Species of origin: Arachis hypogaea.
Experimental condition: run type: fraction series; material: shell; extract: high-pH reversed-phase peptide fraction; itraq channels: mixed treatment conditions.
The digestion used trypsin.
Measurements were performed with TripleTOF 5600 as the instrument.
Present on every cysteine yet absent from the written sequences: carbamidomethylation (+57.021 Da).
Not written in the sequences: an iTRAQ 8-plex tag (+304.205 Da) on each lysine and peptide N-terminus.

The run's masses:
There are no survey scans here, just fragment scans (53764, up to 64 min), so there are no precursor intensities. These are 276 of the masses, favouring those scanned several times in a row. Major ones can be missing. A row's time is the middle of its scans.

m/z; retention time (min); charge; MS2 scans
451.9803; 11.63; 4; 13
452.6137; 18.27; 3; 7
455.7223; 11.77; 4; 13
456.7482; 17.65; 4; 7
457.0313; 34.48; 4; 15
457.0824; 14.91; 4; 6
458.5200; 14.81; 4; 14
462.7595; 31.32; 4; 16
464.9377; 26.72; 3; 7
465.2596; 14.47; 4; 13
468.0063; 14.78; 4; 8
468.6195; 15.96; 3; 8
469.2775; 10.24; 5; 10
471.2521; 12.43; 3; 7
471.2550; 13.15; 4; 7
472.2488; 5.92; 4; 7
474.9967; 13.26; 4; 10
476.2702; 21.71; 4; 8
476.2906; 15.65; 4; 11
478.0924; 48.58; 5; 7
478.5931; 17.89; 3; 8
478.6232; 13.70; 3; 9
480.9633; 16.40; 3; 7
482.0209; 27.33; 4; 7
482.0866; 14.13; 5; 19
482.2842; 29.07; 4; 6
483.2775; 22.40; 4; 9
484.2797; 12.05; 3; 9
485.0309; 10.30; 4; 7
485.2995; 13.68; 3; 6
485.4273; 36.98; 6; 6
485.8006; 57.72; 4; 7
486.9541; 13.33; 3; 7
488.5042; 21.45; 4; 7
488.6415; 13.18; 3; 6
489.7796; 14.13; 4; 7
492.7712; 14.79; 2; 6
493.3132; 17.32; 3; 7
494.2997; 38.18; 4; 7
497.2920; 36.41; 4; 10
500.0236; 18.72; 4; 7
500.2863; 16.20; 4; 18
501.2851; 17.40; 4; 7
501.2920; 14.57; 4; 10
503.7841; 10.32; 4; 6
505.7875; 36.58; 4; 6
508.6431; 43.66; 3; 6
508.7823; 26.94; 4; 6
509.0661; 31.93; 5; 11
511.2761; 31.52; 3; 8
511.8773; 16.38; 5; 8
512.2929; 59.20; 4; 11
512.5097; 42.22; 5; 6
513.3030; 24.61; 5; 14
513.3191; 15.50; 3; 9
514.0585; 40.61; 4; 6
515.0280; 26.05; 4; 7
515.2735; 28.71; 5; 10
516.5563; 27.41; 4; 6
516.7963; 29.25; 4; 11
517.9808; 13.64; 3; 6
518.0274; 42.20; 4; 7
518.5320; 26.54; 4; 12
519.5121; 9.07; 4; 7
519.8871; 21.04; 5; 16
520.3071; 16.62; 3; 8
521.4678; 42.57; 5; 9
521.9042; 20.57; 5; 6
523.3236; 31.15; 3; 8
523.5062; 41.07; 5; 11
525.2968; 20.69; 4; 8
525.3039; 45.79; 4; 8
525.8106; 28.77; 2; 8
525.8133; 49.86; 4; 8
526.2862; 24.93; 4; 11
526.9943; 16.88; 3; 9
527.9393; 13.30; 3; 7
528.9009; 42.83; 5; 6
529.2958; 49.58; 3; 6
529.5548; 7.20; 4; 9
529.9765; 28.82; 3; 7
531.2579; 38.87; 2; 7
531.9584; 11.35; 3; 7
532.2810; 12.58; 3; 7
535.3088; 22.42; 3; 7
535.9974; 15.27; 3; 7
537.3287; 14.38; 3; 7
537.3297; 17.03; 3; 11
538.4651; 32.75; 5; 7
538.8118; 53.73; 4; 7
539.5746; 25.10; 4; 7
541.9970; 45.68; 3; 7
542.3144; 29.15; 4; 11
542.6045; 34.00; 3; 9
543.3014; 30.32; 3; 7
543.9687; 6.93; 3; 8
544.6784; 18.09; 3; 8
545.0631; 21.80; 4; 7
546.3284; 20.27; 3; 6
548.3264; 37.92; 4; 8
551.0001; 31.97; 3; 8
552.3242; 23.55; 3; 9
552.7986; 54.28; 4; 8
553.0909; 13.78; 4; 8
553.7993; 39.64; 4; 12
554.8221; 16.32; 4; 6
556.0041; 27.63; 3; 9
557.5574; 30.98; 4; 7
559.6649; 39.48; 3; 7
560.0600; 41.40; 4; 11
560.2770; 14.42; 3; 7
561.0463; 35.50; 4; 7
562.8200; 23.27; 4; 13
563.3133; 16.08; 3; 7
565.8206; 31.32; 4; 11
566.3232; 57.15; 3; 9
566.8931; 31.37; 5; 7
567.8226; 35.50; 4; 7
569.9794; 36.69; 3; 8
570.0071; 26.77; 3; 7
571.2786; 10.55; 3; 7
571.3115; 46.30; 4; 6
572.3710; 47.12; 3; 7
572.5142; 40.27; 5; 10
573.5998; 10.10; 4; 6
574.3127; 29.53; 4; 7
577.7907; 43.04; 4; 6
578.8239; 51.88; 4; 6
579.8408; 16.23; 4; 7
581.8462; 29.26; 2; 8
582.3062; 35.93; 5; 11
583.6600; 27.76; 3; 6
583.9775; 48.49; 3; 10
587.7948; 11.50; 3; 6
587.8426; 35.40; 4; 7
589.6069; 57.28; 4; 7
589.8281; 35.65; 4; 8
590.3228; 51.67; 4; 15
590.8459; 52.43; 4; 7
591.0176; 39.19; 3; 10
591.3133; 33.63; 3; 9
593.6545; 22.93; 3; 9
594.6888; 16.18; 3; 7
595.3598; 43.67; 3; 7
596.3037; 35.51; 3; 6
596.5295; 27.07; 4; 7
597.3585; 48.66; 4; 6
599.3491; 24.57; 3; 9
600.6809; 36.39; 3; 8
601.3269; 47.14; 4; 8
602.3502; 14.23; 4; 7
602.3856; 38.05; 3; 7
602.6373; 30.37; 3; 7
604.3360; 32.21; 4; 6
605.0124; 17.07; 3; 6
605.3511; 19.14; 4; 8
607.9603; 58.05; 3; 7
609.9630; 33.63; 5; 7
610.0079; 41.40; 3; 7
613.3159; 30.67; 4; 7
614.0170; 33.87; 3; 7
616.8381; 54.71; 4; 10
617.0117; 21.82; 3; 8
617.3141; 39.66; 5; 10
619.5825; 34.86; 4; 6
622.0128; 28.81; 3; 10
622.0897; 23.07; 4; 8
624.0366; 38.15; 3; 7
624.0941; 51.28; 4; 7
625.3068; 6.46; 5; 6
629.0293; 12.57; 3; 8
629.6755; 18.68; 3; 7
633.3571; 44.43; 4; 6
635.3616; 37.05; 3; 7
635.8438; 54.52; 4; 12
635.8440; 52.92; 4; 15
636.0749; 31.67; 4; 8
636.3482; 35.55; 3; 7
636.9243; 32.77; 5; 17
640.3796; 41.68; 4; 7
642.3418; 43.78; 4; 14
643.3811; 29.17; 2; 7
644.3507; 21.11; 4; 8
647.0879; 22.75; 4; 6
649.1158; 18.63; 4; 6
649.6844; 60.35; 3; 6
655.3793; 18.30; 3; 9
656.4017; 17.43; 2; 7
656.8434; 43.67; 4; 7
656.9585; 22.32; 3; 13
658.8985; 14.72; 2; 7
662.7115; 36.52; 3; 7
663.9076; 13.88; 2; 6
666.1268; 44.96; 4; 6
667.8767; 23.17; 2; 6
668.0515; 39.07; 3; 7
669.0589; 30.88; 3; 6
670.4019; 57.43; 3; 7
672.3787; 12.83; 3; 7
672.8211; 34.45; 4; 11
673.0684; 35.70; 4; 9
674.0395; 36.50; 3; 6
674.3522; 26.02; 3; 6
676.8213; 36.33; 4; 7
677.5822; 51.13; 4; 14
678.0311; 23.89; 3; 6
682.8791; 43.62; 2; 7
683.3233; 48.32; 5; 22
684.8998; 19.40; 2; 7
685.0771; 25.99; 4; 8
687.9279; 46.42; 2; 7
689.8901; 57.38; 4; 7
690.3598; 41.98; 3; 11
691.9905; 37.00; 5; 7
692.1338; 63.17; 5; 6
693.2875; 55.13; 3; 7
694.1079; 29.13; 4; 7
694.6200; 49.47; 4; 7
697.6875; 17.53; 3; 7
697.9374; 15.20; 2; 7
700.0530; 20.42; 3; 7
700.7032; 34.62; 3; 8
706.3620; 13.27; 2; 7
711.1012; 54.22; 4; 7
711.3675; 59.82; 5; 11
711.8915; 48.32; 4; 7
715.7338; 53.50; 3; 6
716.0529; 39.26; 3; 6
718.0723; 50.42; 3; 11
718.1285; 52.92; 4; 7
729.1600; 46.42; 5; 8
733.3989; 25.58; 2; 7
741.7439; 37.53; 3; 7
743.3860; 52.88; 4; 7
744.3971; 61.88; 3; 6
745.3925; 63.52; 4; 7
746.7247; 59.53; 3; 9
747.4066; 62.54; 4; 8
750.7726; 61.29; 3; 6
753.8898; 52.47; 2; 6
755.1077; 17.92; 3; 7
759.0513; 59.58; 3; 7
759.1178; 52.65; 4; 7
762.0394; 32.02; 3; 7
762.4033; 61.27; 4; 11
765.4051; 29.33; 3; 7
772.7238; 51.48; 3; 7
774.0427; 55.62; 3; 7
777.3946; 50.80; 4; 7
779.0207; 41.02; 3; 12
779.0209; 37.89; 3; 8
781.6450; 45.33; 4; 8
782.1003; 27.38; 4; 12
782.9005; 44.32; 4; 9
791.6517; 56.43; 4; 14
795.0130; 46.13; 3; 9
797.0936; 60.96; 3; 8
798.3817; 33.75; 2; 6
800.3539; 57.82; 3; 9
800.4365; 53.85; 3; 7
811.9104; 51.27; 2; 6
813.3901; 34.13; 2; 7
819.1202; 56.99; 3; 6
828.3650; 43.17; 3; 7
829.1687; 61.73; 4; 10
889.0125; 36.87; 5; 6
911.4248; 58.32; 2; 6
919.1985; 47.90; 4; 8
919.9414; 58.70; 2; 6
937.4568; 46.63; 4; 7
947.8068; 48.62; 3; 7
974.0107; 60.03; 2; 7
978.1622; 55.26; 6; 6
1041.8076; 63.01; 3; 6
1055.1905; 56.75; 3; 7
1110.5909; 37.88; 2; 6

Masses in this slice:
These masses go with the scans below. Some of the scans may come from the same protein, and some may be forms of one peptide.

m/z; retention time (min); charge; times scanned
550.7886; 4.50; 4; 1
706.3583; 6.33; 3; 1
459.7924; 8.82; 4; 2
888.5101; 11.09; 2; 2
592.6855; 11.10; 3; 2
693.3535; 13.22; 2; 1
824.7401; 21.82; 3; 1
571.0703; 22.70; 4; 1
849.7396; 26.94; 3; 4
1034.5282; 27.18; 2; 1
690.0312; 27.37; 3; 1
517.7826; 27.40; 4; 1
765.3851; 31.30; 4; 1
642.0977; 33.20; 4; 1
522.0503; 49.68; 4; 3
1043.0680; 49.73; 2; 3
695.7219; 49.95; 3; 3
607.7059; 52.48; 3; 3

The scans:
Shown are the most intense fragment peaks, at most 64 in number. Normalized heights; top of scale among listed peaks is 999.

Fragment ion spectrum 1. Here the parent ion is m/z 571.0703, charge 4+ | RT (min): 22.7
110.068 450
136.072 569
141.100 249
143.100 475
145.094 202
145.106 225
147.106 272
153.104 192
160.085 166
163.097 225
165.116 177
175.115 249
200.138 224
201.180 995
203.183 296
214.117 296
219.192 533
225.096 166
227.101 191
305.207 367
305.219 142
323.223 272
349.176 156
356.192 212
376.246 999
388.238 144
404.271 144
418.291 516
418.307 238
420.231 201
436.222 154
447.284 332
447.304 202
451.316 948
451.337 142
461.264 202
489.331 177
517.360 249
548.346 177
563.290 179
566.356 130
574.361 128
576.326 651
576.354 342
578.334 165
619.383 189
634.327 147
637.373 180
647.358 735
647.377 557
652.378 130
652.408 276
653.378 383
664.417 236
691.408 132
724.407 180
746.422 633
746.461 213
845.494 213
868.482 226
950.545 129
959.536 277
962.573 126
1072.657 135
Fragment annotation:
376.246	b1
451.316	y1
647.358	b4
576.326	b3
746.422	b5
653.378	y3
447.284	b2
959.536	b7
868.482	y5
845.494	b6
356.192	internal NIQ
Proposed sequence: AAEAVVNIQNVSQSDK, 0.99
Source protein: Proteasome activator subunit 4 (Ahy_A01g004510, A0A445EW91)

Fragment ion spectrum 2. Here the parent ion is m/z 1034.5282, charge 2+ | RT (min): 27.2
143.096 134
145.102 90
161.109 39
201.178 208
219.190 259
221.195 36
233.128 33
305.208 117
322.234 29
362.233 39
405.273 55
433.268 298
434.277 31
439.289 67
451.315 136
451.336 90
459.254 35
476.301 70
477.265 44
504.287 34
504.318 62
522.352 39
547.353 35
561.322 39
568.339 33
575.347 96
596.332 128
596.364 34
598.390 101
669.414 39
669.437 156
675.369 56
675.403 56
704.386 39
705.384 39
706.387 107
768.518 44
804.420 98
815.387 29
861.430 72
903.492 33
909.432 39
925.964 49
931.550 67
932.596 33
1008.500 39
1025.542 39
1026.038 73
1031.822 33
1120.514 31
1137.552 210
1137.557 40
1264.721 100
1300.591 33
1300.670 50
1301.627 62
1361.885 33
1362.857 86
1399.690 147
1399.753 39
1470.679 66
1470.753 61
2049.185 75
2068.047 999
Fragment annotation:
433.268	b1
1137.552	b8
1399.690	b10
451.315	y1
305.208	whole tag
598.390	y2
804.420	b5
1026.038	precursor-NH3^2
861.430	b6
931.550	y5
504.318	b2
675.369	b4
405.273	a1
1025.542	precursor-H2O^2
561.322	b3
669.414	y3
1008.500	b7
1300.591	b9
1120.514	b8-NH3
Proposed sequence: QAGNEGFEYVAFK, 0.99
Source protein: Cupin type-1 domain-containing protein (Ahy_B02g058604, A0A445AEY9)

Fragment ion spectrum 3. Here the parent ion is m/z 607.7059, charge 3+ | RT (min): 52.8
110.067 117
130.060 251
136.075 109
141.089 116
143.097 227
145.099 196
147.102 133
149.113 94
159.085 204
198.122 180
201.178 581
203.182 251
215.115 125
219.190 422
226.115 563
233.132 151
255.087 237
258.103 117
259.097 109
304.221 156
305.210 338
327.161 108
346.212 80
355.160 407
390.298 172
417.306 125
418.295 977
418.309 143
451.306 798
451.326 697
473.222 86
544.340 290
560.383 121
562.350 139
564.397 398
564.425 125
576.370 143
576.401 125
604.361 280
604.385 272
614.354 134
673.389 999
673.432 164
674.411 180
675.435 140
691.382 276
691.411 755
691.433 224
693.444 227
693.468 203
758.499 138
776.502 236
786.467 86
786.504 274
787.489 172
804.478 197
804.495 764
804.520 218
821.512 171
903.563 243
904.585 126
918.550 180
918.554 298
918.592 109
Fragment annotation:
673.389	b3-H2O
418.295	b1
804.495	b4
691.411	b3
451.326	y1
355.160	internal PQE
564.397	y2
918.554	y5
604.385	b2
903.563	b5
776.502	a4
693.444	y3
804.478	y4-NH3
390.298	a1
821.512	y4
576.370	a2
675.435	y3-H2O
786.467	b4-H2O
Proposed sequence: LWSLVPQELK, 0.99
Source protein: Large ribosomal subunit protein uL15/eL18 domain-containing protein (Ahy_A01g002181, A0A445EQG0)

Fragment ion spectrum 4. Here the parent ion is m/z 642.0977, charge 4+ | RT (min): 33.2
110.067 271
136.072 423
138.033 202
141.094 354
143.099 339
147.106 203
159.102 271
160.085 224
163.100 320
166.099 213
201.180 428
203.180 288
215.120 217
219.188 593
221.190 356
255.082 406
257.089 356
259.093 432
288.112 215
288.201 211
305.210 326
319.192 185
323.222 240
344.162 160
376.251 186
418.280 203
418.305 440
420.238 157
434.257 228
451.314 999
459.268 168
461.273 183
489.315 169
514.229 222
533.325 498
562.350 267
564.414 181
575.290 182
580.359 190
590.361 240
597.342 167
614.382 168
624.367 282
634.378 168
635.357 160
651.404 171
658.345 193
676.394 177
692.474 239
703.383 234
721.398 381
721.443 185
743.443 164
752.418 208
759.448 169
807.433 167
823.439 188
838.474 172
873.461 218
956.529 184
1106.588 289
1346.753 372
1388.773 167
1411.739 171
Fragment annotation:
451.314	y1
533.325	b2
721.398	b4
1346.753	y9
305.210	whole tag
562.350	y2-NH3
692.474	y3
703.383	b4-H2O
873.461	y13^2
634.378	b3
807.433	y12-H2O^2
Proposed sequence: LDTSVNDGISTSEHILQK, 0.90
Source protein: Calcium-transporting ATPase (Ahy_A07g033127, A0A445C8K9)

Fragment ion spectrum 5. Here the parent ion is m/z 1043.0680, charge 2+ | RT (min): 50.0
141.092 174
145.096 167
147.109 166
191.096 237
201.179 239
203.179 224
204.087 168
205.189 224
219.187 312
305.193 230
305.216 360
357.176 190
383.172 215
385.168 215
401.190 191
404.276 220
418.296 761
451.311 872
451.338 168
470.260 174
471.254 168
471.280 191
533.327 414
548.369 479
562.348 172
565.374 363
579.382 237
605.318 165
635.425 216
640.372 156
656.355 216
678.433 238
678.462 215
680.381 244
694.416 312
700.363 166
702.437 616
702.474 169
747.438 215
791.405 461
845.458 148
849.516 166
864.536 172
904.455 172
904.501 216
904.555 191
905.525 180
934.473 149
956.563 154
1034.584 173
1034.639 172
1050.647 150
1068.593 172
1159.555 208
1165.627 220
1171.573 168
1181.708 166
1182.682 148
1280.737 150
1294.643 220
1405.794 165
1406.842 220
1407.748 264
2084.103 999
Fragment annotation:
451.311	y1
418.296	b1
791.405	b4
533.327	b2
305.216	whole tag
1407.748	b9
678.433	y3
579.382	y2
1294.643	b8
1165.627	b7
904.501	b5
357.176	internal NEL
470.260	internal ELVQ
1034.584	precursor-NH3^2
562.348	y2-NH3
1405.794	y9-H2O
Proposed sequence: LDEEIFNELVQK, 0.99
Source protein: Lipocalin/cytosolic fatty-acid binding domain-containing protein (Ahy_A01g001344, A0A445EMX2)

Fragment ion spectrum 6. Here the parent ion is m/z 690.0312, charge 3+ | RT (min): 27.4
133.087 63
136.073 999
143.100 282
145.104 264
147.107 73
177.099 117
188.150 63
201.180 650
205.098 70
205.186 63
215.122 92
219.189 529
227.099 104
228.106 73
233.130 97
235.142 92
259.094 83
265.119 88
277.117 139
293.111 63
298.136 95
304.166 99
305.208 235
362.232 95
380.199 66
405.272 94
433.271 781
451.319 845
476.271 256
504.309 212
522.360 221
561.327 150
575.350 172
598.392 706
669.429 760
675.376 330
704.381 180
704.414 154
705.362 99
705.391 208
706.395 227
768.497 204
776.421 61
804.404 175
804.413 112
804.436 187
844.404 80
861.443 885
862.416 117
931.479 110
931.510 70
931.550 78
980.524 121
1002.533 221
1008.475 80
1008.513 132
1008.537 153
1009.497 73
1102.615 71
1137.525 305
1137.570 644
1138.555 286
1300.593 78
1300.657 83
Same neutral mass as scan 2, in a different charge state and at about the same time. Shared peaks include scan 2's b6, b7, b8, b9, y1, y2, y3 and y5.
Fragment annotation:
136.073	immonium Y
861.443	b6
451.319	y1
433.271	b1
669.429	y3
598.392	y2
1137.570	b8
675.376	b4
504.309	b2
768.497	y4
561.327	b3
277.117	internal FE
1008.513	b7
804.413	b5
405.272	a1
844.404	b6-NH3
1300.593	b9
931.550	y5
205.098	internal GF
776.421	a5
Proposed sequence: QAGNEGFEYVAFK, 0.99
Source protein: Cupin type-1 domain-containing protein (Ahy_B02g058604, A0A445AEY9)

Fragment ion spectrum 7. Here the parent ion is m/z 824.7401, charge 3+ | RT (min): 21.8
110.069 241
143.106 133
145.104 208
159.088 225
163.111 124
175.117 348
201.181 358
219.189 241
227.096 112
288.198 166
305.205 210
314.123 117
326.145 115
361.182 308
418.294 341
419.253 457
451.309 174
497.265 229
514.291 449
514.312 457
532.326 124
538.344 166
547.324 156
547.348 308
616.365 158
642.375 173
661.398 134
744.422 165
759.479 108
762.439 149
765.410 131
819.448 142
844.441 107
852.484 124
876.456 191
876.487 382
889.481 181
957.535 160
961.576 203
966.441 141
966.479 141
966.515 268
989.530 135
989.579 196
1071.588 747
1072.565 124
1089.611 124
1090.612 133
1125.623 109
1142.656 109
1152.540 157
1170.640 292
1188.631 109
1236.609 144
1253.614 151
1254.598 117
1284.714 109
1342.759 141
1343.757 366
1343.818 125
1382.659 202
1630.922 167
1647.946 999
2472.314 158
Fragment annotation:
514.291	y4
876.487	b6
175.117	y1
418.294	b1
547.348	b2
110.069	immonium H
497.265	y4-NH3
1382.659	y11
989.579	b7
288.198	y2
744.422	b4-H2O
616.365	b3-H2O
1152.540	y9
1253.614	y10
762.439	b4
819.448	b5
966.479	y8
1090.612	b8
765.410	y6
Proposed sequence: IESQGGITETWNSNHPELR, 0.99
Source protein: Cupin type-1 domain-containing protein (Ahy_B02g058604, A0A445AEY9)

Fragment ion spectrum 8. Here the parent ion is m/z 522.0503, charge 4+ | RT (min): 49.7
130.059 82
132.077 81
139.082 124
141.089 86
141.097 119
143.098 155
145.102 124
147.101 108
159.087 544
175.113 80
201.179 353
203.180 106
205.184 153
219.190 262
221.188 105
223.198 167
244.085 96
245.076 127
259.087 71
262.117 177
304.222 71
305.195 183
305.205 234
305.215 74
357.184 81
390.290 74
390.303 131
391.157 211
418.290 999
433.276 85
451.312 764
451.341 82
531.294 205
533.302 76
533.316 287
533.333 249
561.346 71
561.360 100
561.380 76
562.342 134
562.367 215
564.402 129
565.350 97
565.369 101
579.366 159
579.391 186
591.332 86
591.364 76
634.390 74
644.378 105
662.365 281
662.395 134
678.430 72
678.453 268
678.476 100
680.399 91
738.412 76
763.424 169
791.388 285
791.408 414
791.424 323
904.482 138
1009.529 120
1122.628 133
The same neutral mass as scan 5, at another charge and at about the same time. Shared peaks include scan 5's b1, b2, b4, b5 and y1.
Fragment annotation:
418.290	b1
451.312	y1
791.408	b4
533.316	b2
662.365	b3
678.453	y3
391.157	internal FNE
579.366	y2
904.482	b5
562.342	y2-NH3
390.303	a1
561.360	y2-H2O
591.332	y7^2
Proposed sequence: LDEEIFNELVQK, 0.99
Source protein: Lipocalin/cytosolic fatty-acid binding domain-containing protein (Ahy_A01g001344, A0A445EMX2)

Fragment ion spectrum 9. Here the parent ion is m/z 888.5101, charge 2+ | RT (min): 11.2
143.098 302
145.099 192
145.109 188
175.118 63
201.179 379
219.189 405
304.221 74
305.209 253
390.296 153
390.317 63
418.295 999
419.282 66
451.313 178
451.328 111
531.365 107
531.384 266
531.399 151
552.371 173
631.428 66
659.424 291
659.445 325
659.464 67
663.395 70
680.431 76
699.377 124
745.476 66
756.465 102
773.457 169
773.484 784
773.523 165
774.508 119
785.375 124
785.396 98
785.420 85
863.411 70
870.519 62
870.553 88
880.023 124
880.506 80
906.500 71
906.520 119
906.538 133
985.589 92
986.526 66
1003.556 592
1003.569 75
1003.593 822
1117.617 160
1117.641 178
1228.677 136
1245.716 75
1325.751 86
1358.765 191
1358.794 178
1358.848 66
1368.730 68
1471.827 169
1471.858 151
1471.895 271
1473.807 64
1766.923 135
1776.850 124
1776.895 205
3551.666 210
Fragment annotation:
418.295	b1
773.484	b4
659.445	b3
531.384	b2
1358.765	y9
451.313	y1
552.371	y2
1117.617	y7
390.296	a1
880.023	precursor-NH3^2
906.520	y5
756.465	b4-NH3
1325.751	b9
680.431	y3
1003.569	y6
663.395	y3-NH3
870.519	b5
Proposed sequence: ILQNPPEQTK, 0.99
Source protein: Cupin type-1 domain-containing protein (Ahy_B02g058604, A0A445AEY9)

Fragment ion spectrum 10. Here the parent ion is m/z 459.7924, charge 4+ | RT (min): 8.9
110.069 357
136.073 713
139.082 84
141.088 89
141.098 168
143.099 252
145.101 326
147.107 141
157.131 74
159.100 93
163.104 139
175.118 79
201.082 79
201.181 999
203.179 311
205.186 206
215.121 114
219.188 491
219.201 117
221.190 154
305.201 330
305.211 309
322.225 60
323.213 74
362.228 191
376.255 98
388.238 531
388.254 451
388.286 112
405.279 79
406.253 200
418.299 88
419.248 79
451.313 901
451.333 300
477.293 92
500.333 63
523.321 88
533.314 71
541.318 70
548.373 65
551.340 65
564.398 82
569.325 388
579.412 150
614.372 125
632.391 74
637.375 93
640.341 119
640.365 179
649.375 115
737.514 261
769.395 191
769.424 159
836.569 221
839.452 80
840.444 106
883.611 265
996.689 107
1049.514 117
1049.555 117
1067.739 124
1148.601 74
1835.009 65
Fragment annotation:
451.313	y1
136.073	immonium Y
569.325	b2
305.211	whole tag
883.611	y2
406.253	b1
769.395	b4
640.365	b3
1067.739	y4
996.689	y3
840.444	b5
541.318	a2
Proposed sequence: TYAEAIKK, 0.99
Source protein: UDP-glucuronate decarboxylase (Ahy_A03g016988, A0A445E4X9)

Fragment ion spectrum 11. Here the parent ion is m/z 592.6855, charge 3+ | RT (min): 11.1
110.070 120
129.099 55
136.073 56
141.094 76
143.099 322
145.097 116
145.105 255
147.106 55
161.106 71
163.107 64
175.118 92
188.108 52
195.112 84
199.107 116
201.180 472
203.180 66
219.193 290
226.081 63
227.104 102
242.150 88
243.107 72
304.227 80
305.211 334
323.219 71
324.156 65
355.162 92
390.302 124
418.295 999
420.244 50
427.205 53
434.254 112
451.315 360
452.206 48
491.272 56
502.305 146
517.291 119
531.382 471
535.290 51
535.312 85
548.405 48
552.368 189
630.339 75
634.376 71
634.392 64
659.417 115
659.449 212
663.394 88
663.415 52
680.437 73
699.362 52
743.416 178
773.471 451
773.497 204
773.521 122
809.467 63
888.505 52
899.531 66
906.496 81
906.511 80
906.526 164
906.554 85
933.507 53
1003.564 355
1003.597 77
Same neutral mass as scan 9, at another charge and at about the same time. Shared peaks include that scan's b2, b3, b4, y1, y2, y3, y5 and y6.
Fragment annotation:
418.295	b1
531.382	b2
773.471	b4
451.315	y1
1003.564	y6
305.211	whole tag
659.449	b3
552.368	y2
906.526	y5
390.302	a1
355.162	internal PEQ
663.394	y3-NH3
680.437	y3
324.156	internal PPE
809.467	y4
888.505	y5-H2O
Proposed sequence: ILQNPPEQTK, 0.99
Source protein: Cupin type-1 domain-containing protein (Ahy_B02g058604, A0A445AEY9)

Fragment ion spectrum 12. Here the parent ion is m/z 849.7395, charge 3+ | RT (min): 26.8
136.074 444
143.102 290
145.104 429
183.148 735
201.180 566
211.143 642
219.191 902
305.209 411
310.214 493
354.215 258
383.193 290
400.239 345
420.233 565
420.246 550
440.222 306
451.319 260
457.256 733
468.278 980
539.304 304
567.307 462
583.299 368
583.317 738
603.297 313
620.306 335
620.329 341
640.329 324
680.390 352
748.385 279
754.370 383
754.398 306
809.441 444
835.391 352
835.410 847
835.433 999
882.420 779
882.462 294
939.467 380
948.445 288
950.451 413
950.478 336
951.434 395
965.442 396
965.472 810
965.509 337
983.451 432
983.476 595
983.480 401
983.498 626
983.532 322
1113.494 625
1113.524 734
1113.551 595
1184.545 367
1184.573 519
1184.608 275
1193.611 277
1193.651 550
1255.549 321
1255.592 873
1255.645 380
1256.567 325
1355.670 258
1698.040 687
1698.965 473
Fragment annotation:
468.278	b1
835.410	y7
965.472	b6-H2O
882.420	b5
457.256	y4
1113.494	y9
983.476	b6
310.214	internal PLV
136.074	immonium Y
950.451	y8
754.370	b4
583.299	b2
1184.545	y10
620.306	y5
640.329	b3
1255.549	y11
603.297	y5-NH3
440.222	y4-NH3
748.385	y6
1193.611	b8
Proposed sequence: YN(+0.98)GNQTPLVAAYDSQYGPQR, 0.99
Source protein: Cupin type-1 domain-containing protein (Ahy_B02g058604, A0A445AEY9)

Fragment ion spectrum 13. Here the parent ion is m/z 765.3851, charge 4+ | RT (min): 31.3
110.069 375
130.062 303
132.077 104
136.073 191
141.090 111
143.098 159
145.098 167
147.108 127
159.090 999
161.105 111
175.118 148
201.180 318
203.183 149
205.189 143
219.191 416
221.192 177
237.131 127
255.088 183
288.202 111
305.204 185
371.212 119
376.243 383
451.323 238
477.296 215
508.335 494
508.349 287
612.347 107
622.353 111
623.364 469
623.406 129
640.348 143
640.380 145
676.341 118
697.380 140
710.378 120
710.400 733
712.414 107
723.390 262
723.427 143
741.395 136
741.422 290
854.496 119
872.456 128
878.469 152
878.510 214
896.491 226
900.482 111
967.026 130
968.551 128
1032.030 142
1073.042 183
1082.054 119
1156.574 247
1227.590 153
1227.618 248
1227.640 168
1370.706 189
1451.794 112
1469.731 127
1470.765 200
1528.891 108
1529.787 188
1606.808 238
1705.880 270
Fragment annotation:
159.090	immonium W
710.400	y4
508.335	y2
623.364	y3
376.243	b1
110.069	immonium H
1705.880	b13
723.390	b4-H2O
451.323	y1
1606.808	b12
896.491	y5
477.296	b2
136.073	immonium Y
1529.787	precursor^2
1073.042	b17-H2O^2
878.469	y5-H2O
741.395	b4
968.551	b6
1469.731	b11
1082.054	b17^2
854.496	b5
622.353	b3-H2O
Proposed sequence: ATYTLNEDGTVHVLNETWSDGK, 0.99
Source protein: Lipocalin/cytosolic fatty-acid binding domain-containing protein (Ahy_A01g001344, A0A445EMX2)

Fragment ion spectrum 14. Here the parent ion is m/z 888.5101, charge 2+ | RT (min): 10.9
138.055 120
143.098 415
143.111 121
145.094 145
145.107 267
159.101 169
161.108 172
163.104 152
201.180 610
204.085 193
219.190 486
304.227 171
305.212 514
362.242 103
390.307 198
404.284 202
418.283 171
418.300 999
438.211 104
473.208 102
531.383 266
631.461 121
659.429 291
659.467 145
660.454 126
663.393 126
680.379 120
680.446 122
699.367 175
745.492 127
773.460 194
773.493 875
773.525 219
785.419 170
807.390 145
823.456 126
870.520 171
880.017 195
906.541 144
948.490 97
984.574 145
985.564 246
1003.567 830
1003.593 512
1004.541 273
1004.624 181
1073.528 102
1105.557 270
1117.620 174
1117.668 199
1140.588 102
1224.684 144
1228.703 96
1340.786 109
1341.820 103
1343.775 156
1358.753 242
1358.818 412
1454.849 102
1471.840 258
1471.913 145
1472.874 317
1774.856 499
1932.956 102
Same precursor as scan 9 and at about the same time. The peaks in common include scan 9's b1, b2, b3, b4, b5, y6, y7 and y9.
Fragment annotation:
418.300	b1
773.493	b4
1003.567	y6
305.212	whole tag
659.429	b3
531.383	b2
985.564	y6-H2O
1358.753	y9
390.307	a1
880.017	precursor-NH3^2
1117.620	y7
870.520	b5
1224.684	b8
663.393	y3-NH3
Proposed sequence: ILQNPPEQTK, 0.98
Source protein: Cupin type-1 domain-containing protein (Ahy_B02g058604, A0A445AEY9)

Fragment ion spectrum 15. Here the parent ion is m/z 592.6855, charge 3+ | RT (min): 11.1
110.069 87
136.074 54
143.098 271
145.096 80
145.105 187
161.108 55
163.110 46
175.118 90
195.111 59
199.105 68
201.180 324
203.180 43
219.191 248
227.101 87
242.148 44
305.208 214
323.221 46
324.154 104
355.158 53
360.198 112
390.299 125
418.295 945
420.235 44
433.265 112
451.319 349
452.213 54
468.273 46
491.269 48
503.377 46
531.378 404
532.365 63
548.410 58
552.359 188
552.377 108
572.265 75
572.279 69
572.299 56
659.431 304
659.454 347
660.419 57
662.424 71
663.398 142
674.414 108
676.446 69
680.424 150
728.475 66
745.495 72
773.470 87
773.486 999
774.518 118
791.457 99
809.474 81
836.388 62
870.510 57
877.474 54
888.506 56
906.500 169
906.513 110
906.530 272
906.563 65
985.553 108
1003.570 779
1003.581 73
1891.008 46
The same precursor as scan 11 and at about the same time. Recurring here: that scan's b2, b4, y1, y2, y3, y4, y5 and y6.
Fragment annotation:
773.486	b4
418.295	b1
1003.570	y6
531.378	b2
451.319	y1
659.431	b3
552.359	y2
680.424	y3
663.398	y3-NH3
390.299	a1
906.513	y5
985.553	y6-H2O
324.154	internal PPE
791.457	y4-H2O
227.101	internal PE
809.474	y4
662.424	y3-H2O
199.105	internal PE-CO
195.111	internal PP
888.506	y5-H2O
452.213	internal PPEQ
355.158	internal PEQ
503.377	a2
242.148	internal LQ
Proposed sequence: ILQNPPEQTK, 0.99
Source protein: Cupin type-1 domain-containing protein (Ahy_B02g058604, A0A445AEY9)

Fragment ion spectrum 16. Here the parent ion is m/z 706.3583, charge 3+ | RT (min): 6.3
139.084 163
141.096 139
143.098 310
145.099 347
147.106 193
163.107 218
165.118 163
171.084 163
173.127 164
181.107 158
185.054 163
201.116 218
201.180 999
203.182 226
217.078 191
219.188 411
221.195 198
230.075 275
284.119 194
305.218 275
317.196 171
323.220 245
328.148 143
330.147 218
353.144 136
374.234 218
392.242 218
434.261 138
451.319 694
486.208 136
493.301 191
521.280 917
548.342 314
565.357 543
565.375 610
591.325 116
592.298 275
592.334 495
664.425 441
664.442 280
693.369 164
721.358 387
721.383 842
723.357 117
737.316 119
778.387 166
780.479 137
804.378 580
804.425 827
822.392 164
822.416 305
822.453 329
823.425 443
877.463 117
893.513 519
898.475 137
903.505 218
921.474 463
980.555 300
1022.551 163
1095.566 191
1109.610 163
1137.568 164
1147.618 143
Fragment annotation:
521.280	b2
451.319	y1
565.357	y2
893.513	y5
592.334	b3
921.474	b6
664.425	y3
721.358	b4
548.342	y2-NH3
822.416	b5
392.242	b1
493.301	a2
1095.566	y7
693.369	a4
1137.568	b8
1022.551	b7
Proposed sequence: SEAETVTDSNN(+0.98)VNK, 0.65 / SEAETVTDSN(+0.98)NVNK, 0.25
Positional isomers that this scan does not fully resolve.
Source protein: Proton pump-interactor (Ahy_A10g046850, A0A445B0V3)

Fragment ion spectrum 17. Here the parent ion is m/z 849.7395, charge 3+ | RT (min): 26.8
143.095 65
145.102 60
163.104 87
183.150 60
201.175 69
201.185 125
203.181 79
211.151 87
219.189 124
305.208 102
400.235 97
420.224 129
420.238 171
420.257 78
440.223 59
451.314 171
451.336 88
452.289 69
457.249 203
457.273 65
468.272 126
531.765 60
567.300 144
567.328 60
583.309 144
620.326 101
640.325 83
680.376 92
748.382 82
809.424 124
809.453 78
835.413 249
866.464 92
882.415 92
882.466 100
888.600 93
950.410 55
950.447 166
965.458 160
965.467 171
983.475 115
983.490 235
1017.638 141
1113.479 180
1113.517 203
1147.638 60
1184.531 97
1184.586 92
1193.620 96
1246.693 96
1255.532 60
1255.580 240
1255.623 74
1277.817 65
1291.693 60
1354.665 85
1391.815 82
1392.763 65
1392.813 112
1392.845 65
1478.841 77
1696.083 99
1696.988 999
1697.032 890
Same precursor as scan 12 and at about the same time. Recurring here: that scan's b6, b8, y4, y6, y7, y8, y9 and y10.
Fragment annotation:
835.413	y7
1255.580	y11
457.249	y4
1113.479	y9
965.467	b6-H2O
950.447	y8
583.309	b2
468.272	b1
983.475	b6
620.326	y5
400.235	y3
1184.531	y10
1193.620	b8
882.415	b5
1354.665	y12
640.325	b3
748.382	y6
452.289	internal PLVAA
440.223	y4-NH3
Proposed sequence: YN(+0.98)GNQTPLVAAYDSQYGPQR, 0.99
Source protein: Cupin type-1 domain-containing protein (Ahy_B02g058604, A0A445AEY9)

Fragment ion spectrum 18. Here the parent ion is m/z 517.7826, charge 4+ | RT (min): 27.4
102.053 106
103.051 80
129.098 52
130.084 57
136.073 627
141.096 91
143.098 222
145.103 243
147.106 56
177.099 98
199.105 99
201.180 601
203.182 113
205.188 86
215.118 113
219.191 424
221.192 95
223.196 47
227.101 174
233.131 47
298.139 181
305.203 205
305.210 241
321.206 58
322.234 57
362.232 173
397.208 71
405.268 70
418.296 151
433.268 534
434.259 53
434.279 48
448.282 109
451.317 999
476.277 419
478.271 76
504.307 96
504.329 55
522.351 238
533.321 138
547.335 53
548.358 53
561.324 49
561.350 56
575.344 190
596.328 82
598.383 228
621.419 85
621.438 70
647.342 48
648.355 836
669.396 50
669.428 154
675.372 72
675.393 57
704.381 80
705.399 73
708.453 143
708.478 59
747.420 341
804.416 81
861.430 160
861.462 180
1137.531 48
Same neutral mass as scan 6, at another charge and at about the same time. Recurring here: scan 6's b2, b3, b4, b5, b6, y1, y2 and y3.
Fragment annotation:
451.317	y1
433.268	b1
305.210	whole tag
598.383	y2
861.430	b6
669.428	y3
504.307	b2
804.416	b5
675.372	b4
561.324	b3
1137.531	b8
Proposed sequence: QAGNEGFEYVAFK, 0.99
Source protein: Cupin type-1 domain-containing protein (Ahy_B02g058604, A0A445AEY9)

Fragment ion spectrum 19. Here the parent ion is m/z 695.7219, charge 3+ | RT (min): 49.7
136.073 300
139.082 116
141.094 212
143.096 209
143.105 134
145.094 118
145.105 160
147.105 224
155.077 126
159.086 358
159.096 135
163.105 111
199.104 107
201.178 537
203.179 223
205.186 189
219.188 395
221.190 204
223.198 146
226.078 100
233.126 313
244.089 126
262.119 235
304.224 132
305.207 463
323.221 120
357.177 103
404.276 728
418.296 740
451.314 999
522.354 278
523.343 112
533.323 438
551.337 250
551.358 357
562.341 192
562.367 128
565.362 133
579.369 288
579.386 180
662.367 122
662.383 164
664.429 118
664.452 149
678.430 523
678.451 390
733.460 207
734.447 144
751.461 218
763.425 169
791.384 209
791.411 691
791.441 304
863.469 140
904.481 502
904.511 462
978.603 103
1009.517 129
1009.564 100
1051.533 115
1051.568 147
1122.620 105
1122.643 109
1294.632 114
Same neutral mass as scan 5, at another charge and at about the same time. Recurring here: that scan's b1, b2, b4, b5, b8, y1 and y2.
Fragment annotation:
451.314	y1
418.296	b1
791.411	b4
904.481	b5
533.323	b2
678.451	y3
579.369	y2
562.341	y2-NH3
1051.568	b6
662.367	b3
1294.632	b8
357.177	internal NEL
Proposed sequence: LDEEIFNELVQK, 0.99
Source protein: Lipocalin/cytosolic fatty-acid binding domain-containing protein (Ahy_A01g001344, A0A445EMX2)

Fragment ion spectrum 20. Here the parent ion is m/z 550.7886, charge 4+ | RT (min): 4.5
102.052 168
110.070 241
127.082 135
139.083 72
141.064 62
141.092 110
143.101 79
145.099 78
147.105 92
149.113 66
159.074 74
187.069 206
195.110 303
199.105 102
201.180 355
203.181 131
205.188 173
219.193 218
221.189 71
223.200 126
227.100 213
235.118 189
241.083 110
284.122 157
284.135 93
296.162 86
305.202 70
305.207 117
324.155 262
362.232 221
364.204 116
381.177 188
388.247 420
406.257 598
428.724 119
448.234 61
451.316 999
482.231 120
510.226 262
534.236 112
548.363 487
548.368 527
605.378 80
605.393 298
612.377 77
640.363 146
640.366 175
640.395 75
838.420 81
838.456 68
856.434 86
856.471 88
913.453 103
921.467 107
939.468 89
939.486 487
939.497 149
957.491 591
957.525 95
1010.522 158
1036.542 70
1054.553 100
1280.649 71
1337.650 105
Fragment annotation:
451.316	y1
406.257	b1
957.491	b6
548.368	y2
939.486	b6-H2O
195.110	internal PP
605.393	y3
324.155	internal PPE
110.070	immonium H
227.100	internal PE
187.069	internal EG
235.118	internal PH
381.177	internal PPEG
640.366	b3
284.122	internal PEG
428.724	b5^2
364.204	b4^2
1337.650	b10
199.105	internal TP
1054.553	b7
856.434	b5
838.420	b5-H2O
612.377	a3
1280.649	b9
1036.542	b7-H2O
Proposed sequence: TPHSETPPEGEEGPK, 0.99
Source protein: Lipocalin/cytosolic fatty-acid binding domain-containing protein (Ahy_A01g001344, A0A445EMX2)

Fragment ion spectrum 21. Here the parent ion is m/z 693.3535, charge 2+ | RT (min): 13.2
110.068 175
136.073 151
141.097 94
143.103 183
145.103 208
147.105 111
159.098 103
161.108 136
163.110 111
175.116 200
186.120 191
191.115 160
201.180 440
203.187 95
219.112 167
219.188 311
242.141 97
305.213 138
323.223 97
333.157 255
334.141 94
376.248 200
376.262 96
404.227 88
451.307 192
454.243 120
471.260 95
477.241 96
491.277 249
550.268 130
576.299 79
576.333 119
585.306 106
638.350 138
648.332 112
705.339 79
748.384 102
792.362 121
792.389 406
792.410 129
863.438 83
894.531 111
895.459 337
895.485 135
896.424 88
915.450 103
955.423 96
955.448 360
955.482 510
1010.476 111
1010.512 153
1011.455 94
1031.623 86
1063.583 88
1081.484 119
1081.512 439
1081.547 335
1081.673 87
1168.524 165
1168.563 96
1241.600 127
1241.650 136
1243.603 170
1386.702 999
Fragment annotation:
895.459	y8
491.277	b2
175.116	y1
376.248	b1
305.213	whole tag
638.350	b3
454.243	y5-NH3
1010.476	y9
585.306	y6
915.450	b5
748.384	y7
471.260	y5
Proposed sequence: ADFYNPAAGR, 0.99
Source protein: Cupin type-1 domain-containing protein (Ahy_B02g058604, A0A445AEY9)

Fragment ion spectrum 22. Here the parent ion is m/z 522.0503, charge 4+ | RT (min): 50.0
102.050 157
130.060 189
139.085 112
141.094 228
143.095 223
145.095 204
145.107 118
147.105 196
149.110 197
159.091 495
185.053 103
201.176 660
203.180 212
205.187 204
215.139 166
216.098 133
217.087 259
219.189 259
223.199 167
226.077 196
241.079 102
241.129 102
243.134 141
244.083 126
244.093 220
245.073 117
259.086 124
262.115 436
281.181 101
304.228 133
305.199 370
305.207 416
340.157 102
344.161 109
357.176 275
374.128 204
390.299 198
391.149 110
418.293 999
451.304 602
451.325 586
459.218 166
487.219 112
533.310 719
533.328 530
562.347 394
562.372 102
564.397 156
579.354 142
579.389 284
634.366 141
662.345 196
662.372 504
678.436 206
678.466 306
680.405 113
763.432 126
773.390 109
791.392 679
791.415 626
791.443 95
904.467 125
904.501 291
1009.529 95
Same precursor as scan 8 and at about the same time. Recurring here: that scan's b2, b3, b4 and b5.
Fragment annotation:
791.415	b4
451.325	y1
533.328	b2
662.372	b3
904.501	b5
Proposed sequence: LDEEIFNELVQK, 0.99
Source protein: Lipocalin/cytosolic fatty-acid binding domain-containing protein (Ahy_A01g001344, A0A445EMX2)

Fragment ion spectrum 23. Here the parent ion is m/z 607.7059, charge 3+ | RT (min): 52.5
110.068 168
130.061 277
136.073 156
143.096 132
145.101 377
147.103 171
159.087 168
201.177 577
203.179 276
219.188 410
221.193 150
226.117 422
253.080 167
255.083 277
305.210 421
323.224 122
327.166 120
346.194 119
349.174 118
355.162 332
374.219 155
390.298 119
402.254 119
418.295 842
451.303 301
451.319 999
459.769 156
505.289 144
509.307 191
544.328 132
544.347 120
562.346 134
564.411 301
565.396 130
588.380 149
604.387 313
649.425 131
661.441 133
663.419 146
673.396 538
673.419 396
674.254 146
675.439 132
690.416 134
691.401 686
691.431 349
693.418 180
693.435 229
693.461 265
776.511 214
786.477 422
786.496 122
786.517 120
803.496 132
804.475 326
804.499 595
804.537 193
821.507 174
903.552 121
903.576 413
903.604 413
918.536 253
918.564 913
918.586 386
The same precursor as scan 3 and at about the same time. Recurring here: that scan's b2, b3, b4, b5, y1, y3, y4 and y5.
Fragment annotation:
451.319	y1
918.564	y5
418.295	b1
691.401	b3
804.499	b4
673.396	b3-H2O
786.477	b4-H2O
226.117	internal PQ
355.162	internal PQE
804.475	y4-NH3
604.387	b2
564.411	y2
693.435	y3
509.307	y6^2
693.418	y9-H2O^2
821.507	y4
663.419	a3
675.439	y3-H2O
803.496	y4-H2O
903.552	b5
390.298	a1
402.254	y4-H2O^2
Proposed sequence: LWSLVPQELK, 0.99
Source protein: Large ribosomal subunit protein uL15/eL18 domain-containing protein (Ahy_A01g002181, A0A445EQG0)

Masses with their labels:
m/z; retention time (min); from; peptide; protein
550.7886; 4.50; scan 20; TPHSETPPEGEEGPK; Lipocalin/cytosolic fatty-acid binding domain-containing protein (A0A445EMX2)
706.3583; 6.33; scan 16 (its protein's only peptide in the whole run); SEAETVTDSNN(+0.98)VNK (site uncertain); Proton pump-interactor (A0A445B0V3) (rests on one peptide)
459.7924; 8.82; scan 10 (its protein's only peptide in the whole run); TYAEAIKK; UDP-glucuronate decarboxylase (A0A445E4X9) (rests on one peptide)
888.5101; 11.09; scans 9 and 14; ILQNPPEQTK; Cupin type-1 domain-containing protein (A0A445AEY9)
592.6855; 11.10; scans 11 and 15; ILQNPPEQTK; Cupin type-1 domain-containing protein (A0A445AEY9)
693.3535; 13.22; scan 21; ADFYNPAAGR; Cupin type-1 domain-containing protein (A0A445AEY9)
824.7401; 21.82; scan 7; IESQGGITETWNSNHPELR; Cupin type-1 domain-containing protein (A0A445AEY9)
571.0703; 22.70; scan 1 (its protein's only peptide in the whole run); AAEAVVNIQNVSQSDK; Proteasome activator subunit 4 (A0A445EW91) (rests on one peptide)
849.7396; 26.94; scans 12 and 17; YN(+0.98)GNQTPLVAAYDSQYGPQR; Cupin type-1 domain-containing protein (A0A445AEY9)
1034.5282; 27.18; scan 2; QAGNEGFEYVAFK; Cupin type-1 domain-containing protein (A0A445AEY9)
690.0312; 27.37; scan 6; QAGNEGFEYVAFK; Cupin type-1 domain-containing protein (A0A445AEY9)
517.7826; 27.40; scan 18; QAGNEGFEYVAFK; Cupin type-1 domain-containing protein (A0A445AEY9)
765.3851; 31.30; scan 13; ATYTLNEDGTVHVLNETWSDGK; Lipocalin/cytosolic fatty-acid binding domain-containing protein (A0A445EMX2)
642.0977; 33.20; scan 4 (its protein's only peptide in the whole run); LDTSVNDGISTSEHILQK; Calcium-transporting ATPase (A0A445C8K9) (rests on one peptide)
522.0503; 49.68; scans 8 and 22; LDEEIFNELVQK; Lipocalin/cytosolic fatty-acid binding domain-containing protein (A0A445EMX2)
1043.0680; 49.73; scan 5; LDEEIFNELVQK; Lipocalin/cytosolic fatty-acid binding domain-containing protein (A0A445EMX2)
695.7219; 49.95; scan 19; LDEEIFNELVQK; Lipocalin/cytosolic fatty-acid binding domain-containing protein (A0A445EMX2)
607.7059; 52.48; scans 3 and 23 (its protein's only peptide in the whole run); LWSLVPQELK; Large ribosomal subunit protein uL15/eL18 domain-containing protein (A0A445EQG0) (rests on one peptide)

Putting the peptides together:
- Scans 2, 6, 7, 9, 11, 12, 14, 15, 17, 18 and 21: 5 peptides of Cupin type-1 domain-containing protein (Ahy_B02g058604, A0A445AEY9). These scans cover residues 47-65, 256-265, 455-464, 547-559 and 597-616 of its 620 residues.
- Scans 5, 8, 13, 19, 20 and 22: 3 peptides of Lipocalin/cytosolic fatty-acid binding domain-containing protein (Ahy_A01g001344, A0A445EMX2). These scans cover residues 41-62, 132-143 and 157-171 of its 185 residues.